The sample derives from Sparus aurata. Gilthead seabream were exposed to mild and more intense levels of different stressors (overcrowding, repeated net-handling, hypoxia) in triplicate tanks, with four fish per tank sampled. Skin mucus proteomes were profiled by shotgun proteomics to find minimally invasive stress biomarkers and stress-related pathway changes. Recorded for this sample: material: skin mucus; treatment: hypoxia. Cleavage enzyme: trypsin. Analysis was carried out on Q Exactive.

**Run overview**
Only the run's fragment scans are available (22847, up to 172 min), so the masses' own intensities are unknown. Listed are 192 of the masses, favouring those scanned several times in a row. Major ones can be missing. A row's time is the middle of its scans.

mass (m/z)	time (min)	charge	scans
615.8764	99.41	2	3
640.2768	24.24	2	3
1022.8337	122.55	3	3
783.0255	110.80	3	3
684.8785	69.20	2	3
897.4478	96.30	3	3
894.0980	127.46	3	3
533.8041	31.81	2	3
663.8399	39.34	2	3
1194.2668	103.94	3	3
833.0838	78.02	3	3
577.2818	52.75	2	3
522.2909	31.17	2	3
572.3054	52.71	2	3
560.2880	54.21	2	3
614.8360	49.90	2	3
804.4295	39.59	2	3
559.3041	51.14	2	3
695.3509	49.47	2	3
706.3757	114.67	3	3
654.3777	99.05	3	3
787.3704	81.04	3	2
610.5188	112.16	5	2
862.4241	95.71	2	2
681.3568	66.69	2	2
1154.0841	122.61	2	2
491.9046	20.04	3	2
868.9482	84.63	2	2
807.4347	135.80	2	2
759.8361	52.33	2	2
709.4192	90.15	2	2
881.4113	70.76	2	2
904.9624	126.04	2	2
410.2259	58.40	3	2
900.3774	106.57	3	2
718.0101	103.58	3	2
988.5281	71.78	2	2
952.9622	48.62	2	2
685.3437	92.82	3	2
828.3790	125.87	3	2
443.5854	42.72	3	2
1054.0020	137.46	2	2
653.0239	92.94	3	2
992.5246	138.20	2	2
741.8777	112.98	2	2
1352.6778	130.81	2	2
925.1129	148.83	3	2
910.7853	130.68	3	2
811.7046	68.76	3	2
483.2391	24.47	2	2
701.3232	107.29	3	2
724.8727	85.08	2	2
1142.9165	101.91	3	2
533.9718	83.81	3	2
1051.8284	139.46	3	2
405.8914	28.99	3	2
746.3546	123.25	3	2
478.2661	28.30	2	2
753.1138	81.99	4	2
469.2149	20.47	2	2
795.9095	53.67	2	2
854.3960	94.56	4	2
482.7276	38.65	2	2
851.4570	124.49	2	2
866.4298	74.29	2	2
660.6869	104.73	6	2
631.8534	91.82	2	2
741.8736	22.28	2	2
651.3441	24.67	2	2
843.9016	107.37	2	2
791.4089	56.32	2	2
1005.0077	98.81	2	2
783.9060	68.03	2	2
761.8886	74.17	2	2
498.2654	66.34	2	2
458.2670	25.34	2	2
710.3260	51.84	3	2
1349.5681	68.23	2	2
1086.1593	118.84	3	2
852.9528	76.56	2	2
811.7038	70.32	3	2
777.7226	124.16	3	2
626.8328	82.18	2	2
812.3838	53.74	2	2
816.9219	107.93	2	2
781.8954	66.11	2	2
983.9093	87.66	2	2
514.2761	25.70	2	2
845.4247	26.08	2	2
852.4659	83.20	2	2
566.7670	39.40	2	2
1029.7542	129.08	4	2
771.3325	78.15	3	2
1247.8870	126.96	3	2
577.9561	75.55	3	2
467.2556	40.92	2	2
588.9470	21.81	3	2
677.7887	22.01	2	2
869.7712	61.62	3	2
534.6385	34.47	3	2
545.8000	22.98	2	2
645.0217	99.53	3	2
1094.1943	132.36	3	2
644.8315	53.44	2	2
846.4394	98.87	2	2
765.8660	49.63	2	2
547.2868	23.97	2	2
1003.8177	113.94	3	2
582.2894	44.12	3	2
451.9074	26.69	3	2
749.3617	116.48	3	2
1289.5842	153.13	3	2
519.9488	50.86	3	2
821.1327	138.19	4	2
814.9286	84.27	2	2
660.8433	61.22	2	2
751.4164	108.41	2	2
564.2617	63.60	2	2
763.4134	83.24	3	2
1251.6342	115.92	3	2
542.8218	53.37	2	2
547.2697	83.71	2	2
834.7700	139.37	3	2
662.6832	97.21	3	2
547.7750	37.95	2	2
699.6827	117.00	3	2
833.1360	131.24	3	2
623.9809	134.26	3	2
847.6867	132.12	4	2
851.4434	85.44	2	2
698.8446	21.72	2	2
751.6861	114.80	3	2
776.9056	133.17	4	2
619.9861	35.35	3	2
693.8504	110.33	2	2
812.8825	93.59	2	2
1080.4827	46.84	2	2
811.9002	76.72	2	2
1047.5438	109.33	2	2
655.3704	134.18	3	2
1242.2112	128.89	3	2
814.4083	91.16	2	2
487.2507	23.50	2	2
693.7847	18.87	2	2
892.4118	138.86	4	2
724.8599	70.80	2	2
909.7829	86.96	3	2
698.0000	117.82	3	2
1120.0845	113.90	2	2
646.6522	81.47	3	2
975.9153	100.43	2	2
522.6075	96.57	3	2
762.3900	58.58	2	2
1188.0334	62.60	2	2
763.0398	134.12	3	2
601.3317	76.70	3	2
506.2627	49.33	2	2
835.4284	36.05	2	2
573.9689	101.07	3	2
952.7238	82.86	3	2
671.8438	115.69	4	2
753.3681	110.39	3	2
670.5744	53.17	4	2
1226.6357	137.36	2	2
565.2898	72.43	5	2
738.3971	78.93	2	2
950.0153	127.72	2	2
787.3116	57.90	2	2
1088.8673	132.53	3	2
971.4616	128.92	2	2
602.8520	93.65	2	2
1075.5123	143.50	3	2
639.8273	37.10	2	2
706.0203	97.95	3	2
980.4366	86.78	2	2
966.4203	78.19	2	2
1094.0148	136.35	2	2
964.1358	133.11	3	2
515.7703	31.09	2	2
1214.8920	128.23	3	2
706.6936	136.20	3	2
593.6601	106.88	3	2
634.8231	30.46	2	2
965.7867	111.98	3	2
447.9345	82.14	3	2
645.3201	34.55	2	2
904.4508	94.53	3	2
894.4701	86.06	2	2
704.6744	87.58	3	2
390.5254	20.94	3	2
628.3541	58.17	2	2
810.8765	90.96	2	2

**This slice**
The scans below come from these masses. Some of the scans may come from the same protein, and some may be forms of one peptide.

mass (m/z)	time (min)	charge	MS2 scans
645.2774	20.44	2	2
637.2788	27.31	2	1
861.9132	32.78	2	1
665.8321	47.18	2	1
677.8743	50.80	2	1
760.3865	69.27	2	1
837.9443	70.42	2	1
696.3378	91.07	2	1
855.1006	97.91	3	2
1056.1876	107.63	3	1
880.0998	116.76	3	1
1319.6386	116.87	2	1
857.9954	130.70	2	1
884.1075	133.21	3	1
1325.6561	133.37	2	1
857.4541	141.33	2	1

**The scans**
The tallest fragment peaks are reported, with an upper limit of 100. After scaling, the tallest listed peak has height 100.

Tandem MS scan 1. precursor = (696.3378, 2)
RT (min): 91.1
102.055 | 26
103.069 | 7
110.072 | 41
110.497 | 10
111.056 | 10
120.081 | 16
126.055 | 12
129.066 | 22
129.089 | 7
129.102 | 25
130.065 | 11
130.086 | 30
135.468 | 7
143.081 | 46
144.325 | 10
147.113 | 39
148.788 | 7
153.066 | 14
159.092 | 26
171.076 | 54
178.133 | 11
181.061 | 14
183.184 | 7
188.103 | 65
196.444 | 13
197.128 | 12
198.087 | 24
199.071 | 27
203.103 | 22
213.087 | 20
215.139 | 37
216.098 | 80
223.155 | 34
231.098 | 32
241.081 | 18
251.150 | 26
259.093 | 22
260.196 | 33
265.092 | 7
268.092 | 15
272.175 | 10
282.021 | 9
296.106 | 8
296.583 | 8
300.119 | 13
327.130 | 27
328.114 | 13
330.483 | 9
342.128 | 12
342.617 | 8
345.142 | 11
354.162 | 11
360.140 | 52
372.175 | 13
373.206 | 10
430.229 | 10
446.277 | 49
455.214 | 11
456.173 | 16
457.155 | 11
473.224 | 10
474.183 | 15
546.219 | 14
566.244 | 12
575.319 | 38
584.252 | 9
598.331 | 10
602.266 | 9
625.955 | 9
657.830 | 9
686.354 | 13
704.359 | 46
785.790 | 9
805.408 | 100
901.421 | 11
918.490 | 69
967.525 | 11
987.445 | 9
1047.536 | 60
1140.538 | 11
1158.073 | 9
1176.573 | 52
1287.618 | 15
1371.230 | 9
Peak annotations:
- 147.11: y1
- 260.20: y2
- 446.28: y3
- 575.32: y4
- 704.36: y5
- 805.41: y6
- 918.49: y7
- 1047.54: y8
- 1176.57: y9
- 216.10: b2
- 345.14: b3
- 474.18: b4
- 129.10: y1-H2O
- 130.09: y1-NH3
- 686.35: y5-H2O
- 198.09: b2-H2O
- 199.07: b2-NH3
- 327.13: b3-H2O
- 328.11: b3-NH3
- 456.17: b4-H2O
- 457.16: b4-NH3
- 188.10: a2
- 197.13: int. LT-H2O
- 203.10: int. TE-CO
- 213.09: int. TE-H2O
- 215.14: int. LT
- 231.10: int. TE
- 241.08: int. EE-H2O
- 259.09: int. EE
- 342.13: int. TEE-H2O
- 360.14: int. TEE
- 372.18: int. EEL
- 473.22: int. TEEL
- 546.22: int. TEEW
- 102.06: E immonium
- 159.09: W immonium
Shortlist:
1) NTEELTEEWLK (99%)
From: Glia maturation factor (gmfg, A0A671UPP9)

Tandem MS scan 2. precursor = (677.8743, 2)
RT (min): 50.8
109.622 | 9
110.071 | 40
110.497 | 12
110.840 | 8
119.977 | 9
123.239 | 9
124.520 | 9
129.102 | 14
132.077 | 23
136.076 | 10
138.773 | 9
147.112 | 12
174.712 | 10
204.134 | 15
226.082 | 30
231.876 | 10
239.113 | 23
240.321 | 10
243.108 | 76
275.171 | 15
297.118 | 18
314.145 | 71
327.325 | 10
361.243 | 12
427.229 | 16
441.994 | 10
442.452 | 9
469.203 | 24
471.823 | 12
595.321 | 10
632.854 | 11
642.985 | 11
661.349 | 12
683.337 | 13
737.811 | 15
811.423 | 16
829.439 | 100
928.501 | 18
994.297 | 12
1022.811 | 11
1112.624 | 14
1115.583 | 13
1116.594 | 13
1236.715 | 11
Peak annotations:
- 147.11: y1
- 361.24: y3
- 661.35: y7
- 829.44: y9
- 928.50: y10
- 1112.62: y12
- 243.11: b2
- 314.15: b3
- 427.23: b4
- 129.10: y1-H2O
- 811.42: y9-H2O
- 226.08: b2-NH3
- 297.12: b3-NH3
- 469.20: int. PAGGAD
Shortlist:
1) NQALVPAGGADLTK (90%)
From: non-specific serine/threonine protein kinase (zmp:0000000881, A0A671Y3S1)

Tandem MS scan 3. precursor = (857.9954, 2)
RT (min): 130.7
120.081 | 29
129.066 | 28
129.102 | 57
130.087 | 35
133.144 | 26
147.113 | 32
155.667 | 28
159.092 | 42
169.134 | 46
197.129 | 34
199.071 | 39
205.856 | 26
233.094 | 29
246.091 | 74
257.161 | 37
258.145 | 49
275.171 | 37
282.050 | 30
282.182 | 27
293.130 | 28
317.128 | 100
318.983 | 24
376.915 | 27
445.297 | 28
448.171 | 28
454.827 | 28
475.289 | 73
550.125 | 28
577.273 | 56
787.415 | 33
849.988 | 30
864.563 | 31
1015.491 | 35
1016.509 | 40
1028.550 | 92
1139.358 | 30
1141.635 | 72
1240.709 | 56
Peak annotations:
- 147.11: y1
- 275.17: y2
- 475.29: y4
- 577.27: b5
- 787.42: b7
- 1028.55: b9
- 1141.64: b10
- 1240.71: b11
- 129.10: y1-H2O
- 130.09: y1-NH3
- 257.16: y2-H2O
- 258.15: y2-NH3
Shortlist:
1) [-17.0265]-QPPRDPLLQLVSLQK (99%)
From: von Willebrand factor A domain-containing protein 5A-like (LOC115566878, A0A671W736)

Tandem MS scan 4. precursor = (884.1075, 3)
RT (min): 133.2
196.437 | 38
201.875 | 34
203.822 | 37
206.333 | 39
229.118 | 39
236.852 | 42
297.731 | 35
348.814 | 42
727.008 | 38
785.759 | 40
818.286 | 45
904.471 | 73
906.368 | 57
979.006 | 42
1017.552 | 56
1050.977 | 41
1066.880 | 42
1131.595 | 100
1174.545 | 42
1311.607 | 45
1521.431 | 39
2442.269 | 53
Peak annotations:
- 904.47: y8
- 1017.55: y9
- 1131.60: y10
- 229.12: b2
- 979.01: y17-NH3 2+
Shortlist:
1) VESNC[+57.0215]SLDPLQYLNIEQTQATVK (60%)
2) other (40%)
From: a variant or close relative of von Willebrand factor A domain-containing protein 5A-like (LOC115566878, A0A671W736), if the peptide is right

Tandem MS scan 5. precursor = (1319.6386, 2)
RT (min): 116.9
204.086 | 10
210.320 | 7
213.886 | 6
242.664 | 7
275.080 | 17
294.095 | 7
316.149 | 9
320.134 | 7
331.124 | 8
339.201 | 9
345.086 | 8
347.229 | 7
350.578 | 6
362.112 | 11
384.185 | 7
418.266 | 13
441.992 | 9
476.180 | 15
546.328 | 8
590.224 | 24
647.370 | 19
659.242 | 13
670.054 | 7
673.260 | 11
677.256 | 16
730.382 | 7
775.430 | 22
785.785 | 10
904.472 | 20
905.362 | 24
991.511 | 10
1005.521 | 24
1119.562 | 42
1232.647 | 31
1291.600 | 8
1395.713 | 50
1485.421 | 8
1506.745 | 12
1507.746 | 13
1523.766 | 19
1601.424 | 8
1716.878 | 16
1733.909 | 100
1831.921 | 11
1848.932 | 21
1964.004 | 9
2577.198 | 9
Peak annotations:
- 347.23: y3
- 418.27: y4
- 546.33: y5
- 647.37: y6
- 775.43: y7
- 904.47: y8
- 1005.52: y9
- 1119.56: y10
- 1232.65: y11
- 1395.71: y12
- 1523.77: y13
- 1733.91: y15
- 1848.93: y16
- 316.15: b3
- 590.22: b5
- 677.26: b6
- 905.36: b8
- 1506.75: y13-NH3
- 1716.88: y15-NH3
- 1831.92: y16-NH3
- 659.24: b6-H2O
- 275.08: int. NC[+57.0215]
- 331.12: int. ESN
- 339.20: int. PLQ
- 362.11: int. SNC[+57.0215]
- 476.18: int. C[+57.0215]SLD
- 1507.75: y13-NH3 isotope
Shortlist:
1) VESNC[+57.0215]SLDPLQYLNTEQTQATVK (99%)
From: von Willebrand factor A domain-containing protein 5A-like (LOC115566878, A0A671W736)

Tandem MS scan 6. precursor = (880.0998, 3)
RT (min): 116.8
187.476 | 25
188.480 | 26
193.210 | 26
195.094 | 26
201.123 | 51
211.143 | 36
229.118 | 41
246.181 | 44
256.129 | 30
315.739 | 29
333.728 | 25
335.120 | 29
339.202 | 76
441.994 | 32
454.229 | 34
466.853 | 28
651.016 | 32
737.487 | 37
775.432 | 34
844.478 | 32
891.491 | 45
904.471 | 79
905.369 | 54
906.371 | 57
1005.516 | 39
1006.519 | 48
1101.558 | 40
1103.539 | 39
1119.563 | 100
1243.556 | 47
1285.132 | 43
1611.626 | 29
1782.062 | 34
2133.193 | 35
The same neutral mass as scan 5, in a different charge state and at about the same time. Shared peaks include scan 5's b8, y7, y8, y9 and y10.
Peak annotations:
- 246.18: y2
- 775.43: y7
- 904.47: y8
- 1005.52: y9
- 1119.56: y10
- 229.12: b2
- 905.37: b8
- 1243.56: b11
- 1101.56: y10-H2O
- 201.12: a2
- 339.20: int. PLQ
- 454.23: int. DPLQ
- 906.37: b8 isotope
- 1006.52: y9 isotope
Shortlist:
1) VESNC[+57.0215]SLDPLQYLNTEQTQATVK (90%)
From: von Willebrand factor A domain-containing protein 5A-like (LOC115566878, A0A671W736)

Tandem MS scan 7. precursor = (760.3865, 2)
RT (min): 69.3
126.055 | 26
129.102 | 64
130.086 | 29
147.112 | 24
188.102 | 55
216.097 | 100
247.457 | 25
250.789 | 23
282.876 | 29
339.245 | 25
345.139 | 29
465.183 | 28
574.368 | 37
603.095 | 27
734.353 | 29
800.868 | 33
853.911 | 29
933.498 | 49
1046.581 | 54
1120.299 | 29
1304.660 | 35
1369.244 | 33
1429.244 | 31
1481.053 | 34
Against scan 1, this peptide measures about 128.10 Da heavier. Recurring here: scan 1's b2, b3 and y1. Moved by the same mass: scan 1's y3 to 574.37 (y4 here), y6 to 933.50 (y7 here), y7 to 1046.58 (y8 here), y9 to 1304.66 (y10 here).
Peak annotations:
- 147.11: y1
- 574.37: y4
- 933.50: y7
- 1046.58: y8
- 1304.66: y10
- 216.10: b2
- 345.14: b3
- 129.10: y1-H2O
- 130.09: y1-NH3
- 188.10: a2
Shortlist:
1) NTEELTEEWLKK (99%)
From: Glia maturation factor (gmfg, A0A671UPP9)

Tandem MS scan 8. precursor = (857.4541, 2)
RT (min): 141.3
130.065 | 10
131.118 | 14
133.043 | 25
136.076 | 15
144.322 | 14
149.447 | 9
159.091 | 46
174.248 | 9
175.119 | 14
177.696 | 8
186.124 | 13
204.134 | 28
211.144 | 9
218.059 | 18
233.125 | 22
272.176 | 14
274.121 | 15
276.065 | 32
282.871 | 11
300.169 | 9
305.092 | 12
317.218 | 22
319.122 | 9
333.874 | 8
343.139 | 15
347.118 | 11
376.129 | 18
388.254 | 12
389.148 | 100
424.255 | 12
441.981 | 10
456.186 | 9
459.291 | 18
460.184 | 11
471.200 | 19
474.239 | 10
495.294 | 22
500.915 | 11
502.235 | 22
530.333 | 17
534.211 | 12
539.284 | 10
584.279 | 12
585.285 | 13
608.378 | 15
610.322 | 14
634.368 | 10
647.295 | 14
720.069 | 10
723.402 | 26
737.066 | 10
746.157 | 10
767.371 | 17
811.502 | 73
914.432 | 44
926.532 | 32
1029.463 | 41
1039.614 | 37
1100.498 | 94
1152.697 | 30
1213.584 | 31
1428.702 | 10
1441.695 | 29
Peak annotations:
- 204.13: y2
- 317.22: y3
- 388.25: y4
- 459.29: y5
- 530.33: y6
- 811.50: y9
- 926.53: y10
- 1039.61: y11
- 1152.70: y12
- 376.13: b4
- 186.12: y2-H2O
- 305.09: int. SGC[+57.0215]
- 424.26: int. PALAA
- 495.29: int. PALAAA
- 133.04: C(cam) immonium
- 159.09: W immonium
Shortlist:
1) ASGC[+57.0215]WLLDPALAAALGK (99%)
From: von Willebrand factor A domain-containing protein 5A-like (LOC115566878, A0A671W736)

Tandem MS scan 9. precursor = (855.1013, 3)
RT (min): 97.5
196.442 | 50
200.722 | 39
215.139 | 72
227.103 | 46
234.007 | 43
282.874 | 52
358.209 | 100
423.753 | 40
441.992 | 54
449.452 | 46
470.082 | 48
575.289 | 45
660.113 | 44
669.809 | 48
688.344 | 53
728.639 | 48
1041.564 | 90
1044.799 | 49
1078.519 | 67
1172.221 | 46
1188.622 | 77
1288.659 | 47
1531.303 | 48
Peak annotations:
- 1078.52: y10
- 575.29: y11 2+
- 688.34: y13 2+
- 1041.56: b9
- 1188.62: b10
- 215.14: a2
Shortlist:
1) ELSELLRAEFPEAGSTSKNELDK (60%)
2) other (40%)
From: Protein S100-G-like (LOC115566665, A0A671W8K6), if the peptide is right

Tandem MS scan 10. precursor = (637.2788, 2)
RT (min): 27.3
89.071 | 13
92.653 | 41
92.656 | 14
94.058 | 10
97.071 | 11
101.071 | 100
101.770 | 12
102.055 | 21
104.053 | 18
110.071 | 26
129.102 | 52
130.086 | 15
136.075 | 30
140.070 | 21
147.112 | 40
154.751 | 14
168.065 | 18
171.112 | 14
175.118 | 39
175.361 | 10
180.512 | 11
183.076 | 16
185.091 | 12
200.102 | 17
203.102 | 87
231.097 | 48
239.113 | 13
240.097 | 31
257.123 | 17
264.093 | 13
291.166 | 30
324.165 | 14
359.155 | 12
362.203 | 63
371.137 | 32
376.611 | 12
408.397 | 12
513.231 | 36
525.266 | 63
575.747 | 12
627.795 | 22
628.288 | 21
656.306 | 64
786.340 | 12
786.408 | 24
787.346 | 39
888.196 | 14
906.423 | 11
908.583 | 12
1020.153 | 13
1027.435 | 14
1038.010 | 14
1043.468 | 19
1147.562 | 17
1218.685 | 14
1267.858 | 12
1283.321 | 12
Peak annotations:
- 147.11: y1
- 291.17: y3
- 362.20: y4
- 525.27: y5
- 656.31: y6
- 787.35: y7
- 1043.47: y9
- 231.10: b2
- 359.16: b3
- 129.10: y1-H2O
- 130.09: y1-NH3
- 513.23: y9-H2O 2+
- 203.10: a2
- 257.12: int. QQ
- 101.07: Q immonium
- 102.06: E immonium
- 104.05: M immonium
- 136.08: Y immonium
Shortlist:
1) TEQQMMYAGSK (99%)
From: Glia maturation factor (gmfg, A0A671UPP9)

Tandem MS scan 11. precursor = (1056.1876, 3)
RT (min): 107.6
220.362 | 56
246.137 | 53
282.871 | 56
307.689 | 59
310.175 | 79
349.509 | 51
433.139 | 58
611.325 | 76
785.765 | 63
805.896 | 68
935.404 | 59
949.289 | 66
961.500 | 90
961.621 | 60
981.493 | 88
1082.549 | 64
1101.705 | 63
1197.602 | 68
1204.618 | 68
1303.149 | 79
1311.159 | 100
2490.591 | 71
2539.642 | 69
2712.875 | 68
Peak annotations:
- 611.33: y5
- 981.49: y8
- 961.50: y16 2+
- 1082.55: y18 2+
- 1311.16: y23 2+
- 433.14: b4
Shortlist:
1) MDADLGGTEILEPLQHIHSQPC[+57.0215]IPNQPR (60%)
2) other (40%)
From: von Willebrand factor A domain-containing protein 5A-like (LOC115566878, A0A671W736), if the peptide is right

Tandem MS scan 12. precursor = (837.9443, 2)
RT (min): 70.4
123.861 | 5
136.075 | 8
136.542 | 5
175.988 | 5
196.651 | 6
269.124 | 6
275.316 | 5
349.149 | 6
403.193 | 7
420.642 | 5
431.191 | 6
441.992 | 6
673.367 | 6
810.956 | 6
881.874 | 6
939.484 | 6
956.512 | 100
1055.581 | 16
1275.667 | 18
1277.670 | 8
Peak annotations:
- 956.51: y8
- 1055.58: y9
- 1275.67: y11
- 939.48: y8-NH3
- 349.15: int. QGY
- 136.08: Y immonium
Shortlist:
1) IGTQGYVPTQQDVLR (60%)
2) other (40%)
From: Guanine nucleotide-binding protein subunit alpha (LOC115591176, A0A671VHW3), if the peptide is right

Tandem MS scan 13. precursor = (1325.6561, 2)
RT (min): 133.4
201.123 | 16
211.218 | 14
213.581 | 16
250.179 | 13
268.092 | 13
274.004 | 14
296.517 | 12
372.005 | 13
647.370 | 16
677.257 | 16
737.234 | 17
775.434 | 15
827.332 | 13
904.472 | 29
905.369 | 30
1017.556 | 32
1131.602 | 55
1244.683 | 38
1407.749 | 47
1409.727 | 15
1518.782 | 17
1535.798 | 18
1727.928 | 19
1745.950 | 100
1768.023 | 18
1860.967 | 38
Peak annotations:
- 647.37: y6
- 775.43: y7
- 904.47: y8
- 1017.56: y9
- 1131.60: y10
- 1244.68: y11
- 1407.75: y12
- 1535.80: y13
- 1745.95: y15
- 1860.97: y16
- 677.26: b6
- 905.37: b8
- 1518.78: y13-NH3
- 1727.93: y15-H2O
- 201.12: a2
Shortlist:
1) VESNC[+57.0215]SLDPLQYLNIEQTQATVK (99%)
From: a variant or close relative of von Willebrand factor A domain-containing protein 5A-like (LOC115566878, A0A671W736)

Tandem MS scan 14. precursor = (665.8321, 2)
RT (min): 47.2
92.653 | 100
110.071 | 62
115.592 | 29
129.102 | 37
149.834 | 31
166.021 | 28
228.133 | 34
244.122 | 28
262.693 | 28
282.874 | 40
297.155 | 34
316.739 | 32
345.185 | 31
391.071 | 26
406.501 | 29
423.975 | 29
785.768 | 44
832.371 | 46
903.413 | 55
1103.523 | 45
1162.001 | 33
Peak annotations:
- 832.37: y7
- 903.41: y8
- 1103.52: y10
- 228.13: b2
- 297.16: b3-H2O
Shortlist:
1) LNSLAEEAEQAR (90%)
From: GRIP and coiled-coil domain containing 2 (GCC2, A0A671X7U7)

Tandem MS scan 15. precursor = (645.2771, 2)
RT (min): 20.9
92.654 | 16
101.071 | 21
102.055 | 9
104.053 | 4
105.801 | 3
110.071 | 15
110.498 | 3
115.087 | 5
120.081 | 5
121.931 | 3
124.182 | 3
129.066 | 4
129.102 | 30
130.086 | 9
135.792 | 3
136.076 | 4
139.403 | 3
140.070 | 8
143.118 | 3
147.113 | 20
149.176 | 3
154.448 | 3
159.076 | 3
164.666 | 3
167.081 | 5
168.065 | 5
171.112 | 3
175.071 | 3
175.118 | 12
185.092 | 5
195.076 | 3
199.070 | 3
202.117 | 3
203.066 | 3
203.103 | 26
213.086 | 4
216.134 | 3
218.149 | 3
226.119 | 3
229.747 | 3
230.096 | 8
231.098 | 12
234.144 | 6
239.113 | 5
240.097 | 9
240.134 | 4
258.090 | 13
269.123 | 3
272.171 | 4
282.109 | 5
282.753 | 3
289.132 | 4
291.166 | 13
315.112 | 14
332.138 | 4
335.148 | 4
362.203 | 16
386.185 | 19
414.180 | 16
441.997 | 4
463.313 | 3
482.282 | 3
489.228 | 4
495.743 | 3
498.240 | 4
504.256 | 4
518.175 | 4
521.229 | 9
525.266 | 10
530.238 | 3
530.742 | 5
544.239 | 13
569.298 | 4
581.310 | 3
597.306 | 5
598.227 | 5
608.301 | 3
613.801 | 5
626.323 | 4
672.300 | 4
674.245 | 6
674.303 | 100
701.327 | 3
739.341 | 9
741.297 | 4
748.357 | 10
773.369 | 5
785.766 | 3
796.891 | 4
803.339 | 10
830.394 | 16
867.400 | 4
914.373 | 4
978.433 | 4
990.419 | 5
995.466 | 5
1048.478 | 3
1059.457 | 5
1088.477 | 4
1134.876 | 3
Compared with scan 10, this peptide measures about 16.00 Da heavier. Shared peaks include that scan's b2, y1, y3, y4 and y5. Shifted by that mass: that scan's y6 to 672.30, y7 to 803.34, y9 to 1059.46.
Peak annotations:
- 147.11: y1
- 234.14: y2
- 291.17: y3
- 362.20: y4
- 525.27: y5
- 672.30: y6
- 803.34: y7
- 1059.46: y9
- 530.24: y9 2+
- 231.10: b2
- 129.10: y1-H2O
- 130.09: y1-NH3
- 216.13: y2-H2O
- 608.30: y6-CH4SO
- 739.34: y7-CH4SO
- 867.40: y8-CH4SO
- 914.37: y8-NH3
- 995.47: y9-CH4SO
- 521.23: y9-H2O 2+
- 213.09: b2-H2O
- 203.10: a2
- 101.07: Q immonium
- 102.06: E immonium
- 104.05: M immonium
- 136.08: Y immonium
Shortlist:
1) TEQQMM[+15.9949]YAGSK (95%)
2) TEQQM[+15.9949]MYAGSK (5%)
The site of the modification is ambiguous.
From: Glia maturation factor (gmfg, A0A671UPP9)

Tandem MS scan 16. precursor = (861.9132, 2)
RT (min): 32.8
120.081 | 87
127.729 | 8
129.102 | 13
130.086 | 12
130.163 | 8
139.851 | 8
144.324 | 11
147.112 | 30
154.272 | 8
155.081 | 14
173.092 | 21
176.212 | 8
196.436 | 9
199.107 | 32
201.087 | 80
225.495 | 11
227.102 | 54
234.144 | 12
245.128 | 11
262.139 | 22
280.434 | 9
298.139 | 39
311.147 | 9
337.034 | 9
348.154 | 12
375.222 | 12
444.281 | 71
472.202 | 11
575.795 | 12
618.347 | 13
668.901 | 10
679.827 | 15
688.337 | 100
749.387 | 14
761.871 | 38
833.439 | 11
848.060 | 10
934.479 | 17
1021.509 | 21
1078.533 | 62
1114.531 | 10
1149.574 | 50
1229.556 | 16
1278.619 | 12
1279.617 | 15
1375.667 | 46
Peak annotations:
- 147.11: y1
- 262.14: y2
- 375.22: y3
- 833.44: y7
- 934.48: y8
- 1021.51: y9
- 1078.53: y10
- 1149.57: y11
- 1278.62: y12
- 1375.67: y13
- 688.34: y13 2+
- 761.87: y14 2+
- 201.09: b2
- 348.15: b3
- 129.10: y1-H2O
- 130.09: y1-NH3
- 679.83: y13-NH3 2+
- 173.09: a2
- 199.11: int. PE-CO
- 227.10: int. PE
- 245.13: int. FP
- 298.14: int. PEA
- 472.20: int. NELD
- 120.08: F immonium
- 1279.62: y12 isotope
Shortlist:
1) AEFPEAGSTSKNELDK (99%)
From: Protein S100-G-like (LOC115566665, A0A671W8K6)

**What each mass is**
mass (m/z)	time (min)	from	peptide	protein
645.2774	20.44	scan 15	TEQQMM[+15.9949]YAGSK (site uncertain)	gmfg
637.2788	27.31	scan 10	TEQQMMYAGSK	gmfg
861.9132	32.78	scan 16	AEFPEAGSTSKNELDK	Protein S100-G-like (A0A671W8K6)
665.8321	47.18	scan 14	LNSLAEEAEQAR	GCC2
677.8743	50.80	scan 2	NQALVPAGGADLTK	non-specific serine/threonine protein kinase (A0A671Y3S1)
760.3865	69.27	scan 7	NTEELTEEWLKK	gmfg
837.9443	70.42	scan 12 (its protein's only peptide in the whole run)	IGTQGYVPTQQDVLR (uncertain)	Guanine nucleotide-binding protein subunit alpha (A0A671VHW3), if the peptide is right (rests on one peptide)
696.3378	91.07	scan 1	NTEELTEEWLK	gmfg
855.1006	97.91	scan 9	ELSELLRAEFPEAGSTSKNELDK (uncertain)	Protein S100-G-like (A0A671W8K6), if the peptide is right
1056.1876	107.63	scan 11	MDADLGGTEILEPLQHIHSQPC[+57.0215]IPNQPR (uncertain)	von Willebrand factor A domain-containing protein 5A-like (A0A671W736), if the peptide is right
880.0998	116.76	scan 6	VESNC[+57.0215]SLDPLQYLNTEQTQATVK	von Willebrand factor A domain-containing protein 5A-like (A0A671W736)
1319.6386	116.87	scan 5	VESNC[+57.0215]SLDPLQYLNTEQTQATVK	von Willebrand factor A domain-containing protein 5A-like (A0A671W736)
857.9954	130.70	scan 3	[-17.0265]-QPPRDPLLQLVSLQK	von Willebrand factor A domain-containing protein 5A-like (A0A671W736)
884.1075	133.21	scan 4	VESNC[+57.0215]SLDPLQYLNIEQTQATVK (uncertain)	a variant or close relative of von Willebrand factor A domain-containing protein 5A-like (A0A671W736), if the peptide is right
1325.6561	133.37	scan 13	VESNC[+57.0215]SLDPLQYLNIEQTQATVK	a variant or close relative of von Willebrand factor A domain-containing protein 5A-like (A0A671W736)
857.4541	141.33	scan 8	ASGC[+57.0215]WLLDPALAAALGK	von Willebrand factor A domain-containing protein 5A-like (A0A671W736)

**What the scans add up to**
- Scans 1, 7, 10 and 15: 3 peptides of Glia maturation factor (gmfg, A0A671UPP9). These scans cover residues 84-94 and 111-122 of its 128 residues.
- Scans 3, 5, 6, 8 and 13: 4 peptides of von Willebrand factor A domain-containing protein 5A-like (LOC115566878, A0A671W736) or of its close relatives. Scans 4 and 11 may belong here too.